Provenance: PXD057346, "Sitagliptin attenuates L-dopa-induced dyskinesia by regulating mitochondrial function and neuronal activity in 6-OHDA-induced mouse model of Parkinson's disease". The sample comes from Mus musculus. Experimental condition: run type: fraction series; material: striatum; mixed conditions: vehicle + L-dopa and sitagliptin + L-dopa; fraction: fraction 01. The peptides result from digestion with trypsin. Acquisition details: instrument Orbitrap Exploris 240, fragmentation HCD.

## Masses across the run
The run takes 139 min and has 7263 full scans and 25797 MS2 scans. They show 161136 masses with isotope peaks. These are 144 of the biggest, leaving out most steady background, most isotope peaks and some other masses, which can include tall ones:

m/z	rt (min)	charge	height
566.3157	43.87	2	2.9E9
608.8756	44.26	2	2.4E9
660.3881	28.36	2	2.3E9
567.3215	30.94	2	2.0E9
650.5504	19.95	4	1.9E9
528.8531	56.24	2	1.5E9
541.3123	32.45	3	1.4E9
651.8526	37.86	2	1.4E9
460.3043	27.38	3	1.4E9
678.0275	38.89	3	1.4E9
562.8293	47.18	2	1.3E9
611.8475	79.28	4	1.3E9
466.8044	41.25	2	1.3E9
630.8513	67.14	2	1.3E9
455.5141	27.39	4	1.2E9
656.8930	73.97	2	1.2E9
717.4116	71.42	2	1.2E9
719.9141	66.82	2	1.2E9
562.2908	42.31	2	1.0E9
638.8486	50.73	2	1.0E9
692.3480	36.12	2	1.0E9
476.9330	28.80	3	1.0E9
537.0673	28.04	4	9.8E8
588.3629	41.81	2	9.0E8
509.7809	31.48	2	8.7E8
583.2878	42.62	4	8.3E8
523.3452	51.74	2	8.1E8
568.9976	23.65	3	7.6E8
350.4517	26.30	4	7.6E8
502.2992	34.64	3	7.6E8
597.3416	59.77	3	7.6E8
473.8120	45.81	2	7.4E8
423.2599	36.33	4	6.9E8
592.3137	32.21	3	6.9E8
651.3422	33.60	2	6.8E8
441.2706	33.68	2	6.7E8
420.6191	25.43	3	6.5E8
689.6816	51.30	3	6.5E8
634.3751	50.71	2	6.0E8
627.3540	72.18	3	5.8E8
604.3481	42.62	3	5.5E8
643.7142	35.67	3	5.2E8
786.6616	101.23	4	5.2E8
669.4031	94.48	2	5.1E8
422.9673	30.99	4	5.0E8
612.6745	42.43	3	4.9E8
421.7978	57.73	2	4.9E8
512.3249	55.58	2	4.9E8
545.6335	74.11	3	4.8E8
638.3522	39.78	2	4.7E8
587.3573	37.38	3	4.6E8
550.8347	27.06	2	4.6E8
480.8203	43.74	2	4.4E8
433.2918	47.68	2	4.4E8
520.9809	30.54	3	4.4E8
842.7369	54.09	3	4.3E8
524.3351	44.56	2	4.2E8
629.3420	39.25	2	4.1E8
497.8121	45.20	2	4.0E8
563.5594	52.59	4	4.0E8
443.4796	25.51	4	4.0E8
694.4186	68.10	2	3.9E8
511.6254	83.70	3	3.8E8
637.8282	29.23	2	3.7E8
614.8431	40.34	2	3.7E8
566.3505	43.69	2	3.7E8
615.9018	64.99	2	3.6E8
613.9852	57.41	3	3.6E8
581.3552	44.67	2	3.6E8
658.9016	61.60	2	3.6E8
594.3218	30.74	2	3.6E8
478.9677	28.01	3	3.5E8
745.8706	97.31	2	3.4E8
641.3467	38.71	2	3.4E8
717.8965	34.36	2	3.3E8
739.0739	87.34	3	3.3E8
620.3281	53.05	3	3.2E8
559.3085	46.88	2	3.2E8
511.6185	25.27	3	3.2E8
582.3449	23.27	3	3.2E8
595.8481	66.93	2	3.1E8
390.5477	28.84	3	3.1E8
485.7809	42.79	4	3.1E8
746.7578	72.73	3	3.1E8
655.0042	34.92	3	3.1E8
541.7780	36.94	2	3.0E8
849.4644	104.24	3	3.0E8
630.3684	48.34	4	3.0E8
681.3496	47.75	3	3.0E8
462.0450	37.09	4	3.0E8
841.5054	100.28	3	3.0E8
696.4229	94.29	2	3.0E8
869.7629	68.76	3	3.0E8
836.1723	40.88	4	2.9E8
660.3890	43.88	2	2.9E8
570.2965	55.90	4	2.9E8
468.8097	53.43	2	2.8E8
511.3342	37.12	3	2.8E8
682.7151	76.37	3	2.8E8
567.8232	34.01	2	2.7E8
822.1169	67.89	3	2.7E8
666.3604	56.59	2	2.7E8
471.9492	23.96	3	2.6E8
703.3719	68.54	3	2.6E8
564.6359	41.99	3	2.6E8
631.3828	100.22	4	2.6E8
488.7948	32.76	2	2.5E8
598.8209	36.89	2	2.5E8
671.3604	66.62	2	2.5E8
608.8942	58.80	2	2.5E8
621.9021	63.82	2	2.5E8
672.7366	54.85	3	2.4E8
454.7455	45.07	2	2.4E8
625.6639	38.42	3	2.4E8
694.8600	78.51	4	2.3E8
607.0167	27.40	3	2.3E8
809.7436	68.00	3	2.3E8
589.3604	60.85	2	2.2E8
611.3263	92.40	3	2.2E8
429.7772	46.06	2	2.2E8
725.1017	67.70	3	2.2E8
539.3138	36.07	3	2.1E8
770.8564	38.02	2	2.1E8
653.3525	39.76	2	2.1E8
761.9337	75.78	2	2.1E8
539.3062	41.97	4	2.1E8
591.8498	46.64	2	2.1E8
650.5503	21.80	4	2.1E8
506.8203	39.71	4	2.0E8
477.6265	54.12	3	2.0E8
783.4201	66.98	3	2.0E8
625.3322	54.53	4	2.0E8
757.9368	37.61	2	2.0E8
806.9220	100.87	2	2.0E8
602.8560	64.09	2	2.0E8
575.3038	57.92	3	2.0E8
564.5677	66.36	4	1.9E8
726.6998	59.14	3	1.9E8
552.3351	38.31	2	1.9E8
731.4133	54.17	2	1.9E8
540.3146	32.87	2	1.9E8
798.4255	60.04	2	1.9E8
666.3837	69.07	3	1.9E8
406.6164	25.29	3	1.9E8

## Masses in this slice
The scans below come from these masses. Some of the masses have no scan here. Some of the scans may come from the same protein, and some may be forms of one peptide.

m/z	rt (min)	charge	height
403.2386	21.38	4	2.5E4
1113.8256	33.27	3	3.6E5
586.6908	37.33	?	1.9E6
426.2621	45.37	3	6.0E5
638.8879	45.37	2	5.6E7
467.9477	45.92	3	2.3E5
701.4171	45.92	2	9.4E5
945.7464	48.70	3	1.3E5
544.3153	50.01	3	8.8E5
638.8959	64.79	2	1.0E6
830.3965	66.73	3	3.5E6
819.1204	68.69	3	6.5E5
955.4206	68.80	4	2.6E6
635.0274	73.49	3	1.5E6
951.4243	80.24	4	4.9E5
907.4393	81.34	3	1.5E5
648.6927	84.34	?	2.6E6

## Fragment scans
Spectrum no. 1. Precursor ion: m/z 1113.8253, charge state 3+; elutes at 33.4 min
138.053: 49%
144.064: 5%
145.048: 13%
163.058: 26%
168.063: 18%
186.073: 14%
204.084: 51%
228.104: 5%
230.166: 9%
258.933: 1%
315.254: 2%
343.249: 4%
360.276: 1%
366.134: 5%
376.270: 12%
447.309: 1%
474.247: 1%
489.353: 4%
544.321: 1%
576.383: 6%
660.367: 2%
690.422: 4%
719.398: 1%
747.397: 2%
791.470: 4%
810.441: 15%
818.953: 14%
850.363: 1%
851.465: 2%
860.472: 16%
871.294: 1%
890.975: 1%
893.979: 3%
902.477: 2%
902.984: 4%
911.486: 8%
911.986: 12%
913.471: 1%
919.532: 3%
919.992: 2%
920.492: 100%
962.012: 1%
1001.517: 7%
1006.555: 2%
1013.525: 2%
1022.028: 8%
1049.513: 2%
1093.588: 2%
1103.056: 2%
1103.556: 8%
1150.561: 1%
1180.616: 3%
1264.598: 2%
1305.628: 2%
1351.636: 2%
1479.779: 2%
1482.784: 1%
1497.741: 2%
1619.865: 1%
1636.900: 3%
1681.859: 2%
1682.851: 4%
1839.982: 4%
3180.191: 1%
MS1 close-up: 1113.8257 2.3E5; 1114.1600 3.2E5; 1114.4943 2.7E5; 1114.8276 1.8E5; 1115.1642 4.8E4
Labelled peaks: 138.05 [oxonium HexNAc fragment], 144.06 [oxonium HexNAc fragment], 168.06 [oxonium HexNAc-2H2O], 186.07 [oxonium HexNAc-H2O], 204.08 [oxonium HexNAc], 230.17 [cleaved tag], 315.25 [a1], 343.25 [b1], 366.13 [oxonium HexHexNAc], 376.27 [y1], 489.35 [y2], 544.32 [b3], 576.38 [y3], 690.42 [y4], 791.47 [y5], 818.95 [Y0++], 919.53 [y6], 920.49 [Y1++], 1006.56 [y7], 1022.03 [Y2++], 1093.59 [y8], 1103.06 [Y3++], 1180.62 [y9], 1636.90 [Y0], 1839.98 [Y1]
Best candidate: [TMT6plex]-LNSSSQTNSLK[TMT6plex], glycosylated (about 1703 Da of glycan, composition uncertain)
P(correct): 90%

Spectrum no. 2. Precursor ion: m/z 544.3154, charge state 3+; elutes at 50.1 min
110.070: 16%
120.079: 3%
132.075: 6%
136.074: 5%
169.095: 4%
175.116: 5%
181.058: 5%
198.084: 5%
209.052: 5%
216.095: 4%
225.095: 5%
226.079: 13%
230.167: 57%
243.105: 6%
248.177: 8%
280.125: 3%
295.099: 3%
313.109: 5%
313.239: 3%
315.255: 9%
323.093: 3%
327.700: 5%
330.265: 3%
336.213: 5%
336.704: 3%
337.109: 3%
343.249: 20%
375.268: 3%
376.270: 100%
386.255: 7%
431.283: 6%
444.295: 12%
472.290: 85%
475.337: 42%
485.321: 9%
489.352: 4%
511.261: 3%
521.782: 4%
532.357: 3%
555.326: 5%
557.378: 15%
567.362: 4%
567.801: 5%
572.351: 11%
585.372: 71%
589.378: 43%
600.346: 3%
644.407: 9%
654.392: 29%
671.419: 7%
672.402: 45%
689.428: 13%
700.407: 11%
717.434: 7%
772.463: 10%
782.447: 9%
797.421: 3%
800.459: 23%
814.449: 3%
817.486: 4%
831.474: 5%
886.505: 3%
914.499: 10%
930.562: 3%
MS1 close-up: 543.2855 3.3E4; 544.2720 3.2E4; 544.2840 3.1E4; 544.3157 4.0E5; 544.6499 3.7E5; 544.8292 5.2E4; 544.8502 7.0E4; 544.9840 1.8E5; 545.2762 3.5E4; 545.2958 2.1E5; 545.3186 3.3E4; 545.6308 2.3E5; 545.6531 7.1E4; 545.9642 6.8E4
Labelled peaks: 198.08 [int. SQ-H2O], 216.10 [int. SQ], 230.17 [cleaved tag], 243.11 [int. QN], 315.26 [a1], 343.25 [b1], 376.27 [y1], 444.30 [a2], 472.29 [b2], 475.34 [y2], 557.38 [a3], 567.36 [b3-H2O], 572.35 [y3-NH3], 585.37 [b3], 589.38 [y3], 644.41 [a4], 654.39 [b4-H2O], 672.40 [b4], 700.41 [y4-NH3], 717.43 [y4], 772.46 [a5], 782.45 [b5-H2O], 800.46 [b5], 814.45 [y5-NH3], 831.47 [y5], 886.51 [a6], 914.50 [b6]
Best candidate: [TMT6plex]-LELSQNQNVK[TMT6plex]
P(correct): 99%

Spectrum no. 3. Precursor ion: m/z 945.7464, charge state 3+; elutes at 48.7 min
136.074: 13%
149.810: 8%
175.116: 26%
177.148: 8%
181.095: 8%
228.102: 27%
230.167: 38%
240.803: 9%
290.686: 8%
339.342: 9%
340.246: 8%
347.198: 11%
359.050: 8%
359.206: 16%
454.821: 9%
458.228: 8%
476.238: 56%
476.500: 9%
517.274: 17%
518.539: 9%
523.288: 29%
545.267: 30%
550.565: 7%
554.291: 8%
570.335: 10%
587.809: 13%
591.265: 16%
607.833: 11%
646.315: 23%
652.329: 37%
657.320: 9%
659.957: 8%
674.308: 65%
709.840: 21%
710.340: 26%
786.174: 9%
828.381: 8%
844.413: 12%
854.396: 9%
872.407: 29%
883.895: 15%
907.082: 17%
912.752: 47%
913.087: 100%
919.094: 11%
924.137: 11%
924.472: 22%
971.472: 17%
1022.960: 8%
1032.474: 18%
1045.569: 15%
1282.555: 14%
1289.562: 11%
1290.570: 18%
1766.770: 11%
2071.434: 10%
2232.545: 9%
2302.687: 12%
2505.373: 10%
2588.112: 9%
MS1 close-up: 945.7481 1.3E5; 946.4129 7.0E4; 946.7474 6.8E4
Labelled peaks: -
Best candidate: unassigned

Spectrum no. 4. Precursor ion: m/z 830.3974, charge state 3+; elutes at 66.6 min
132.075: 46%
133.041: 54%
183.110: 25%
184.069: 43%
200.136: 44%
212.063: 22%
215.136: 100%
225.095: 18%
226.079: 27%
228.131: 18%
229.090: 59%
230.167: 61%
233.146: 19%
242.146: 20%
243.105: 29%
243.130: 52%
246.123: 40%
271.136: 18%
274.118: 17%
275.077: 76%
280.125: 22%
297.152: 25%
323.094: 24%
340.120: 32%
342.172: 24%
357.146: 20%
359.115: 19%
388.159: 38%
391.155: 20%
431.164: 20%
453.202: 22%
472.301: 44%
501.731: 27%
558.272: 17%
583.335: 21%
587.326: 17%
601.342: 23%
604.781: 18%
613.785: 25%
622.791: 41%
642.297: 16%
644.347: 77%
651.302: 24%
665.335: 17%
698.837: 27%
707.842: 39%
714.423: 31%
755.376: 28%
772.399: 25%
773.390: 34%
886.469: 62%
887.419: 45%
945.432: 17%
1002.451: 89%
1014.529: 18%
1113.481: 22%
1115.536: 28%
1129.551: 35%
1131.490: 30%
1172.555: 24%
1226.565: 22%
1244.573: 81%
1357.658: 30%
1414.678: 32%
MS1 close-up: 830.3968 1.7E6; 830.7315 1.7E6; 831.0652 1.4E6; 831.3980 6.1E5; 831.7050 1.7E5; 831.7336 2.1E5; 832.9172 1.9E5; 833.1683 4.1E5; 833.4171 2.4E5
Labelled peaks: 133.04 [imm(C(cam))], 215.14 [a2], 230.17 [cleaved tag], 233.15 [y2], 243.13 [b2], 271.14 [int. GVN], 342.17 [int. NNL], 357.15 [int. QNN], 359.12 [int. DQD], 388.16 [int. NC[Carbamidomethyl]L], 431.16 [int. GVNC[Carbamidomethyl]], 472.30 [int. GGK[TMT6plex]], 587.33 [int. GK[TMT6plex]GD], 601.34 [int. EGGK[TMT6plex]], 613.79 [b10-H2O++], 622.79 [b10++], 698.84 [b12-H2O++], 707.84 [b12++], 714.42 [b5], 886.47 [b7], 1014.53 [b8], 1129.55 [b9], 1226.57 [b10-H2O], 1244.57 [b10], 1357.66 [b11], 1414.68 [b12]
Best candidate: LEGGK[TMT6plex]GDQDDLGVNC[Carbamidomethyl]LQNNLT
P(correct): 90%

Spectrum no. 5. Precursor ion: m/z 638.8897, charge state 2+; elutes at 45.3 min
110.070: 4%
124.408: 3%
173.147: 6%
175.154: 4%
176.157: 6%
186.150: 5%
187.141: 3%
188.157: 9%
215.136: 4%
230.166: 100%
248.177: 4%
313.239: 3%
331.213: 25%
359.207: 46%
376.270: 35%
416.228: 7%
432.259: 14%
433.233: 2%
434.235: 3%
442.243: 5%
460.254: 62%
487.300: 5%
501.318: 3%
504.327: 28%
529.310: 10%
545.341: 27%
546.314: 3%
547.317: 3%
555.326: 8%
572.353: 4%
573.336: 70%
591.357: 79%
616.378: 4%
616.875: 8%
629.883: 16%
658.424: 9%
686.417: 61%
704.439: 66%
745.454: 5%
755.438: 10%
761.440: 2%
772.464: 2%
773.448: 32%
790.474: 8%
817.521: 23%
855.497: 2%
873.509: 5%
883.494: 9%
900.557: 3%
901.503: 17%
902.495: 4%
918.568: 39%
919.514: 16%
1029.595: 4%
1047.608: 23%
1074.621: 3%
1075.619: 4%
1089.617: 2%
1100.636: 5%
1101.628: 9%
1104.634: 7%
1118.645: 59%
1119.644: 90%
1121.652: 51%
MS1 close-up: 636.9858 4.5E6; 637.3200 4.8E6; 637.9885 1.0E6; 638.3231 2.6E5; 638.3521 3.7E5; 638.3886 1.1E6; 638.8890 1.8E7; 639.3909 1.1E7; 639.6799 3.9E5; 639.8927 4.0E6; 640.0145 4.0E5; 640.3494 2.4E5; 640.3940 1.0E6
Labelled peaks: 187.14 [int. TI-CO], 215.14 [int. TI], 230.17 [cleaved tag], 331.21 [a1], 359.21 [b1], 376.27 [y1], 432.26 [a2], 442.24 [b2-H2O], 460.25 [b2], 487.30 [y2-NH3], 504.33 [y2], 545.34 [a3], 555.33 [b3-H2O], 573.34 [b3], 591.36 [y3], 629.88 [prec-H2O++], 658.42 [a4], 686.42 [b4], 704.44 [y4], 745.45 [a5], 755.44 [b5-H2O], 773.45 [b5], 817.52 [y5], 873.51 [a6], 883.49 [b6-H2O], 900.56 [y6-H2O], 901.50 [b6], 918.57 [y6]
Best candidate: [TMT6plex]-ETILSQK[TMT6plex]
P(correct): 99%

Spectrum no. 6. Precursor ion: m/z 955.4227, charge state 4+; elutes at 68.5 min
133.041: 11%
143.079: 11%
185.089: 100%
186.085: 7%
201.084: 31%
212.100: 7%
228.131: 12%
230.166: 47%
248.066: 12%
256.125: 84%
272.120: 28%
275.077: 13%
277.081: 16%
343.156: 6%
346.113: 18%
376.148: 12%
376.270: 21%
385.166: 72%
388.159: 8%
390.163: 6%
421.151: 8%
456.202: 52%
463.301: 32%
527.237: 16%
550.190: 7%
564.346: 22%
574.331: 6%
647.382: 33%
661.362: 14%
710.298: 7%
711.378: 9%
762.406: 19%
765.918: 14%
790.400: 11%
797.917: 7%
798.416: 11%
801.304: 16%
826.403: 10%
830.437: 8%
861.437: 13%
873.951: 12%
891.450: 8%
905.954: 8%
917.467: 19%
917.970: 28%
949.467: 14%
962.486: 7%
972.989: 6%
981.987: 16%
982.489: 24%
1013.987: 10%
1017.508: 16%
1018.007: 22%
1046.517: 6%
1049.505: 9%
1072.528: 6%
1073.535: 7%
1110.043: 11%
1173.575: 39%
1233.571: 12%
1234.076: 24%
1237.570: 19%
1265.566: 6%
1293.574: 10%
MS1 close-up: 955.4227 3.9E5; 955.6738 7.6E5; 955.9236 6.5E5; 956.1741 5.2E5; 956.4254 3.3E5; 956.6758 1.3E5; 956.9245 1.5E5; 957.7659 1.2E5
Labelled peaks: 133.04 [imm(C(cam))], 143.08 [int. AA], 185.09 [b2], 186.09 [int. AN], 201.08 [int. AE], 212.10 [int. PN], 228.13 [a3], 230.17 [cleaved tag], 248.07 [int. SC[Carbamidomethyl]], 256.13 [b3], 272.12 [int. AAE], 275.08 [int. NC[Carbamidomethyl]], 277.08 [int. M[Oxidation]E], 343.16 [int. AAEA], 346.11 [int. ANC[Carbamidomethyl]], 376.15 [int. M[Oxidation]EV], 376.27 [y1], 385.17 [b4], 388.16 [int. NC[Carbamidomethyl]I], 390.16 [int. IM[Oxidation]E], 421.15 [int. C[Carbamidomethyl]IM[Oxidation]], 456.20 [b5], 463.30 [y2], 527.24 [b6], 550.19 [int. C[Carbamidomethyl]IM[Oxidation]E], 564.35 [y3], 574.33 [int. SEK[TMT6plex]], 647.38 [y4-CH4SO], 661.36 [int. SSEK[TMT6plex]], 711.38 [y4], 762.41 [y5-CH4SO], 765.92 [y10-CH4SO++], 797.92 [y10++], 798.42 [y10++ isotope], 801.30 [b8], 826.40 [y5], 873.95 [y12-CH4SO++], 891.45 [y6-CH4SO], 905.95 [y12++], 917.47 [y13-CH4SO++], 917.97 [y13-CH4SO++ isotope], 949.47 [y13++], 962.49 [y7-CH4SO], 981.99 [y14-CH4SO++], 982.49 [y14-CH4SO++ isotope], 1013.99 [y14++], 1017.51 [y15-CH4SO++], 1018.01 [y15-CH4SO++ isotope], 1049.51 [y15++], 1173.58 [y9-CH4SO], 1233.57 [y19-CH4SO++], 1234.08 [y19-CH4SO++ isotope], 1237.57 [y9], 1265.57 [y19++]
Best candidate: [Acetyl]-AAAEAANC[Carbamidomethyl]IM[Oxidation]EVSC[Carbamidomethyl]GQAESSEK[TMT6plex]PNAEDM[Oxidation]TSK[TMT6plex]
P(correct): 99%

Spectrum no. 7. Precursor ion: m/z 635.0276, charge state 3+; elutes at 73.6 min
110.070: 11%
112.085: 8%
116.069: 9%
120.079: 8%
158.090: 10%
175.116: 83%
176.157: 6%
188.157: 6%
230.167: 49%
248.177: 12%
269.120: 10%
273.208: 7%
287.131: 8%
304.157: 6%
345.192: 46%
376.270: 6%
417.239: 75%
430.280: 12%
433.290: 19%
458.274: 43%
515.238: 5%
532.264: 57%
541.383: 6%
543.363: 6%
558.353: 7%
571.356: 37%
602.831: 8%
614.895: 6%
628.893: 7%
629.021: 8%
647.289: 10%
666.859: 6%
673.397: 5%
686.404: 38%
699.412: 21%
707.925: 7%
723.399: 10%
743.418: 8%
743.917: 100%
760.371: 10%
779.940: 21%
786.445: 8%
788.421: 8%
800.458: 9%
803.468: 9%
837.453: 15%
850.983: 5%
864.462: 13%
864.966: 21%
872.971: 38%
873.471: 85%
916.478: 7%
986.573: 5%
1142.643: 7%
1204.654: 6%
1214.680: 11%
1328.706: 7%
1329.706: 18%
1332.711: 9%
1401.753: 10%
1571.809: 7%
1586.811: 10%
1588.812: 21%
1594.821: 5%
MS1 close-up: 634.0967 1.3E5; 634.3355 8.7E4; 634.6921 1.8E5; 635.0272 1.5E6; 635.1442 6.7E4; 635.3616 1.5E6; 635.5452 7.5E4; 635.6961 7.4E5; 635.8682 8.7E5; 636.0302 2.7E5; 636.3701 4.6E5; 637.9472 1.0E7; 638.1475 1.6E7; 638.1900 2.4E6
Labelled peaks: 112.09 [imm(R-NH3)], 158.09 [y1-NH3], 175.12 [y1], 230.17 [cleaved tag], 287.13 [y2-NH3], 304.16 [y2], 345.19 [b1], 417.24 [y3], 430.28 [a2], 458.27 [b2], 515.24 [y4-NH3], 532.26 [y4], 543.36 [a3], 571.36 [b3], 602.83 [y8++], 628.89 [b7++], 629.02 [prec-H2O+++], 647.29 [y5], 666.86 [y9++], 673.40 [int. SK[TMT6plex]ID], 686.40 [b8++], 699.41 [b4], 723.40 [y10++], 743.92 [b9++], 760.37 [y6], 779.94 [y11++], 786.45 [b5], 800.46 [b10++], 1204.65 [y8], 1332.71 [y9]
Best candidate: [TMT6plex]-DLLQSK[TMT6plex]IDDLER
P(correct): 99%

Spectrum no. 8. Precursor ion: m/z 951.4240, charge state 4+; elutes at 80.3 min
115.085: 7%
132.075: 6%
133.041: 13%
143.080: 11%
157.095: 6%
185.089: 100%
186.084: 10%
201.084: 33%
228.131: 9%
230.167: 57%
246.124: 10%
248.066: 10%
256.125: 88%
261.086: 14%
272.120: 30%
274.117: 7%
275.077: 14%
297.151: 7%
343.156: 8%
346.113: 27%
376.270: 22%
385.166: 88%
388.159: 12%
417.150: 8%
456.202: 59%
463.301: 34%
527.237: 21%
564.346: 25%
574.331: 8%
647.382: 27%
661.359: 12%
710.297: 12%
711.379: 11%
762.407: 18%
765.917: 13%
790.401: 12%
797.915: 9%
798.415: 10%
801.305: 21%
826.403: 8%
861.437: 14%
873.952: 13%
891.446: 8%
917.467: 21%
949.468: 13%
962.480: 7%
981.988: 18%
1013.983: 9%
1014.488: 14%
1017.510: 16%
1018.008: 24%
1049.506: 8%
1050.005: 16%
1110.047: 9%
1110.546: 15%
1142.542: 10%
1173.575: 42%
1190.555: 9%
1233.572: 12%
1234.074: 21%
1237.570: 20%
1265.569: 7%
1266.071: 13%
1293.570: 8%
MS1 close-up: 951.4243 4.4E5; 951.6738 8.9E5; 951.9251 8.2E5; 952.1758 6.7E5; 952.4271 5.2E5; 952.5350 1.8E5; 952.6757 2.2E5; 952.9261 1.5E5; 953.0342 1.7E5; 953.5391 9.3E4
Relative to scan 6, the neutral mass is about 15.99 Da lighter. Shared peaks include scan 6's y4, y5, y9, y10++, y13++, y14++, y15++ and y19++.
Labelled peaks: 115.09 [int. AA-CO], 133.04 [imm(C(cam))], 143.08 [int. AA], 157.10 [a2], 185.09 [b2], 186.08 [int. AN], 201.08 [int. AE], 228.13 [a3], 230.17 [cleaved tag], 246.12 [int. C[Carbamidomethyl]I-CO], 248.07 [int. SC[Carbamidomethyl]], 256.13 [b3], 261.09 [int. ME], 272.12 [int. AAE], 274.12 [int. C[Carbamidomethyl]I], 275.08 [int. NC[Carbamidomethyl]], 343.16 [int. AAEA], 346.11 [int. ANC[Carbamidomethyl]], 376.27 [y1], 385.17 [b4], 388.16 [int. NC[Carbamidomethyl]I], 417.15 [int. AANC[Carbamidomethyl]], 456.20 [b5], 463.30 [y2], 527.24 [b6], 564.35 [y3], 574.33 [int. SEK[TMT6plex]], 647.38 [y4-CH4SO], 661.36 [int. SSEK[TMT6plex]], 711.38 [y4], 762.41 [y5-CH4SO], 765.92 [y10-CH4SO++], 797.92 [y10++], 798.42 [y10++ isotope], 801.31 [b8], 826.40 [y5], 891.45 [y6-CH4SO], 917.47 [y13-CH4SO++], 949.47 [y13++], 962.48 [y7-CH4SO], 981.99 [y14-CH4SO++], 1013.98 [y14++], 1014.49 [y14++ isotope], 1017.51 [y15-CH4SO++], 1018.01 [y15-CH4SO++ isotope], 1049.51 [y15++], 1050.01 [y15++ isotope], 1173.58 [y9-CH4SO], 1233.57 [y19-CH4SO++], 1234.07 [y19-CH4SO++ isotope], 1237.57 [y9], 1265.57 [y19++], 1266.07 [y19++ isotope]
Best candidate: [Acetyl]-AAAEAANC[Carbamidomethyl]IMEVSC[Carbamidomethyl]GQAESSEK[TMT6plex]PNAEDM[Oxidation]TSK[TMT6plex]
P(correct): 99%

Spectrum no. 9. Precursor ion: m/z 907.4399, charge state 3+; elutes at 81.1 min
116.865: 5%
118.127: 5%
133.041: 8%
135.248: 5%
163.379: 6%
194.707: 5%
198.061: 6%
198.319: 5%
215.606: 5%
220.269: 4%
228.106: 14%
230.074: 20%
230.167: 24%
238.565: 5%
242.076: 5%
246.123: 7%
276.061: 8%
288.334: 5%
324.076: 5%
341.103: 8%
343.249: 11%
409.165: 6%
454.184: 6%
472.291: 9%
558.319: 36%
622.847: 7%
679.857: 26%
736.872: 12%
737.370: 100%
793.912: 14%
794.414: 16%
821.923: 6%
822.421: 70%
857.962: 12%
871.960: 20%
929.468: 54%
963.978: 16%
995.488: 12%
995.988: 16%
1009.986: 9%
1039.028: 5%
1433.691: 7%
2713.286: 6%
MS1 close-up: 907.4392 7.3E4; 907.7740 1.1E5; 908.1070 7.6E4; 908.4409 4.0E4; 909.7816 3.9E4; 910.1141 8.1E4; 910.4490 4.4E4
Labelled peaks: 133.04 [imm(C(cam))], 230.07 [int. N[Deamidated]N], 230.17 [cleaved tag], 276.06 [int. N[Deamidated]C[Carbamidomethyl]], 343.25 [b1], 472.29 [b2], 558.32 [b7++], 679.86 [b9++], 737.37 [b10++], 793.91 [b11++], 794.41 [b11++ isotope], 822.42 [b12++], 871.96 [b13++], 929.47 [b14++]
Best candidate: [TMT6plex]-LEGGK[TMT6plex]GDQDDLGVN[Deamidated]C[Carbamidomethyl]LQN[Deamidated]NLT
P(correct): 50%
Other contenders: [TMT6plex]-LEGGK[TMT6plex]GDQDDLGVN[Deamidated]C[Carbamidomethyl]LQNN[Deamidated]LT, probability 25%; [TMT6plex]-LEGGK[TMT6plex]GDQDDLGVN[Deamidated]C[Carbamidomethyl]LQ[Deamidated]NNLT, probability 10%
Localization is not certain.

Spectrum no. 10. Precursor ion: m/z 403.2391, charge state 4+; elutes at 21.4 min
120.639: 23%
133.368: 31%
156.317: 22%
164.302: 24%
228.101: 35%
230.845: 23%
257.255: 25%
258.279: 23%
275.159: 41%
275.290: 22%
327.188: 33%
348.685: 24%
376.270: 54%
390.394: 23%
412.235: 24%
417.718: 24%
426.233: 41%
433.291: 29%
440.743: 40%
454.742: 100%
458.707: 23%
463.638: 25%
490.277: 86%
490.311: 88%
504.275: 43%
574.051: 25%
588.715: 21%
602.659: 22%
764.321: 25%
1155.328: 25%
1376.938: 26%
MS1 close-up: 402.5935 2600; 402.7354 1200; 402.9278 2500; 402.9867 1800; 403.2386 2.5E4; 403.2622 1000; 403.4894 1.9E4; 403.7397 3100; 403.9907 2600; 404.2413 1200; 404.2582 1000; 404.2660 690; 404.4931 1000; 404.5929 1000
Labelled peaks: 376.27 [y1], 417.72 [b5-NH3++], 426.23 [b5++], 433.29 [y2], 454.74 [b6++], 490.31 [y3], 504.28 [b7++]
Best candidate: [TMT6plex]-AQREHGVLGGK[TMT6plex]
P(correct): 99%

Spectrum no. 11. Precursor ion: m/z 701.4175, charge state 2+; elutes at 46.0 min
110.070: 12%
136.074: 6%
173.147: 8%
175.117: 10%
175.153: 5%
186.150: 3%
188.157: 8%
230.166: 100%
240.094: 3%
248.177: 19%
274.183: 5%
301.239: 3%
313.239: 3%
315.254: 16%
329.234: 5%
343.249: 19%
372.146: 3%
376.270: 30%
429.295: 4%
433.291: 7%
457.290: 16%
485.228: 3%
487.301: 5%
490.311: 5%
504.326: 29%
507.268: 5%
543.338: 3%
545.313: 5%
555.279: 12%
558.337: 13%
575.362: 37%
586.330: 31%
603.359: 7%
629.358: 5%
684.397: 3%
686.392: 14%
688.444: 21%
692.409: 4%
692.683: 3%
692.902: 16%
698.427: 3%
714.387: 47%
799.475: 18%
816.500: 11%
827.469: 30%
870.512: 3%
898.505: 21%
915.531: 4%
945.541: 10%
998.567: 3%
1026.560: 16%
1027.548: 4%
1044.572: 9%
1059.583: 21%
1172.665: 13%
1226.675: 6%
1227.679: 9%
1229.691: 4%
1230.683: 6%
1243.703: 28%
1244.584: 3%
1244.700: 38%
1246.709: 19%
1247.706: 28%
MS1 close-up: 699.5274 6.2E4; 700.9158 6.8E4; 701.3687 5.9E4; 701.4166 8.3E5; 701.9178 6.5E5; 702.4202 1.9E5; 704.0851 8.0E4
Labelled peaks: 230.17 [cleaved tag], 315.25 [a1], 343.25 [b1], 372.15 [int. NEQ], 376.27 [y1], 429.30 [a2], 457.29 [b2], 485.23 [int. NEQL], 487.30 [y2-NH3], 504.33 [y2], 558.34 [a3], 575.36 [y3], 586.33 [b3], 686.39 [a4], 688.44 [y4], 692.41 [prec-H2O++], 692.90 [prec-NH3++], 714.39 [b4], 799.48 [y5-NH3], 816.50 [y5], 827.47 [b5], 870.51 [a6], 898.51 [b6], 945.54 [y6], 998.57 [a7], 1026.56 [b7], 1059.58 [y7]
Best candidate: [TMT6plex]-LNEQLAQK[TMT6plex]
P(correct): 99%

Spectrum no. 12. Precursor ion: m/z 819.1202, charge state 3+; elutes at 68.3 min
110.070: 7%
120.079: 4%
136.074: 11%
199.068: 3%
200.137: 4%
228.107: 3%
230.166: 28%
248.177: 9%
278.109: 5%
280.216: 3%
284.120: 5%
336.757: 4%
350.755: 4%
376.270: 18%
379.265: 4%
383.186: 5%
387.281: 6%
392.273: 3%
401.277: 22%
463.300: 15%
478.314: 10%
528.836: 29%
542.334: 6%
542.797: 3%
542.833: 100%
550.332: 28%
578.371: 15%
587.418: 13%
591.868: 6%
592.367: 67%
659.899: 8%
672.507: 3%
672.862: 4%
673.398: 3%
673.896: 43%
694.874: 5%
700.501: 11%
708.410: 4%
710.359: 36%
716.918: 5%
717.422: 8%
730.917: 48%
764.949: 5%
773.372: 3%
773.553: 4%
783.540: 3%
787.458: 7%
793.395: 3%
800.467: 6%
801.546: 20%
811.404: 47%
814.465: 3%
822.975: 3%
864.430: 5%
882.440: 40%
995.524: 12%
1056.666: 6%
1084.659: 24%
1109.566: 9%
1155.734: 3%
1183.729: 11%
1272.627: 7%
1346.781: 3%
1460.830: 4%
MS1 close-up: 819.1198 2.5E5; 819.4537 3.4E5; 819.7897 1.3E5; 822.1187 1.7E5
Labelled peaks: 136.07 [imm(Y)], 230.17 [cleaved tag], 278.11 [int. YN], 284.12 [int. PGE], 350.76 [b2++], 376.27 [y1], 383.19 [int. PGEV], 392.27 [b3-H2O++], 401.28 [b3++], 463.30 [y2], 478.31 [b5++], 542.83 [b6++], 550.33 [y3], 587.42 [b1], 592.37 [b7++], 672.51 [a2], 673.90 [b8++], 700.50 [b2], 710.36 [y4], 730.92 [b9++], 773.55 [a3], 783.54 [b3-H2O], 787.46 [b10++], 793.40 [y5-H2O], 801.55 [b3], 811.40 [y5], 814.47 [b11-NH3++], 822.98 [b11++], 864.43 [y6-H2O], 882.44 [y6], 995.52 [y7], 1056.67 [a6], 1084.66 [b6], 1109.57 [y8], 1155.73 [a7], 1183.73 [b7], 1272.63 [y9], 1346.78 [b8], 1460.83 [b9]
Best candidate: [TMT6plex]-K[TMT6plex]LTPGEVYNLATC[Carbamidomethyl]SSK[TMT6plex]
P(correct): 99%

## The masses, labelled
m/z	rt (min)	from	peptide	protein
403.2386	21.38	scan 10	[TMT6plex]-AQREHGVLGGK[TMT6plex]	Ddah2
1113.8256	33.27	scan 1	[TMT6plex]-LNSSSQTNSLK[TMT6plex] carrying about 1703 Da of N-glycan of unsettled composition	Nptx1
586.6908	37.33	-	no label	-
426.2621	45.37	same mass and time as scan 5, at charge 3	[TMT6plex]-ETILSQK[TMT6plex]	Nptx1
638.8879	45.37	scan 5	[TMT6plex]-ETILSQK[TMT6plex]	Nptx1
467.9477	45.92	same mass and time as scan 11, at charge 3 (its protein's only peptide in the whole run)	[TMT6plex]-LNEQLAQK[TMT6plex]	a variant or close relative of Akap9 (rests on one peptide)
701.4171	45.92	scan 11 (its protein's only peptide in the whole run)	[TMT6plex]-LNEQLAQK[TMT6plex]	a variant or close relative of Akap9 (rests on one peptide)
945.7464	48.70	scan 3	no label	-
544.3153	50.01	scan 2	[TMT6plex]-LELSQNQNVK[TMT6plex]	Tfrc
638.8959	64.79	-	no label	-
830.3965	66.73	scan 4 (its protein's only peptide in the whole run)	LEGGK[TMT6plex]GDQDDLGVNC[Carbamidomethyl]LQNNLT	Cspg5 (rests on one peptide)
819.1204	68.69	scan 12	[TMT6plex]-K[TMT6plex]LTPGEVYNLATC[Carbamidomethyl]SSK[TMT6plex]	Nptx1
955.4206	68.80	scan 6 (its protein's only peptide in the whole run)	[Acetyl]-AAAEAANC[Carbamidomethyl]IM[Oxidation]EVSC[Carbamidomethyl]GQAESSEK[TMT6plex]PNAEDM[Oxidation]TSK[TMT6plex]	Prmt1 (or a close relative) (rests on one peptide)
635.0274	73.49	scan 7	[TMT6plex]-DLLQSK[TMT6plex]IDDLER	Nptx1
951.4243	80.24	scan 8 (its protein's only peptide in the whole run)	[Acetyl]-AAAEAANC[Carbamidomethyl]IMEVSC[Carbamidomethyl]GQAESSEK[TMT6plex]PNAEDM[Oxidation]TSK[TMT6plex]	Prmt1 (or a close relative) (rests on one peptide)
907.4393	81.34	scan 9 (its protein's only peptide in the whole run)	[TMT6plex]-LEGGK[TMT6plex]GDQDDLGVN[Deamidated]C[Carbamidomethyl]LQN[Deamidated]NLT (site uncertain)	Cspg5 (rests on one peptide)
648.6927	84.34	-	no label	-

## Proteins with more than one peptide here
- Scans 1, 5, 7 and 12: 4 peptides of Neuronal pentraxin-1 (Nptx1, Q62443). These scans cover residues 70-76, 153-175 and 385-400 of its 432 residues.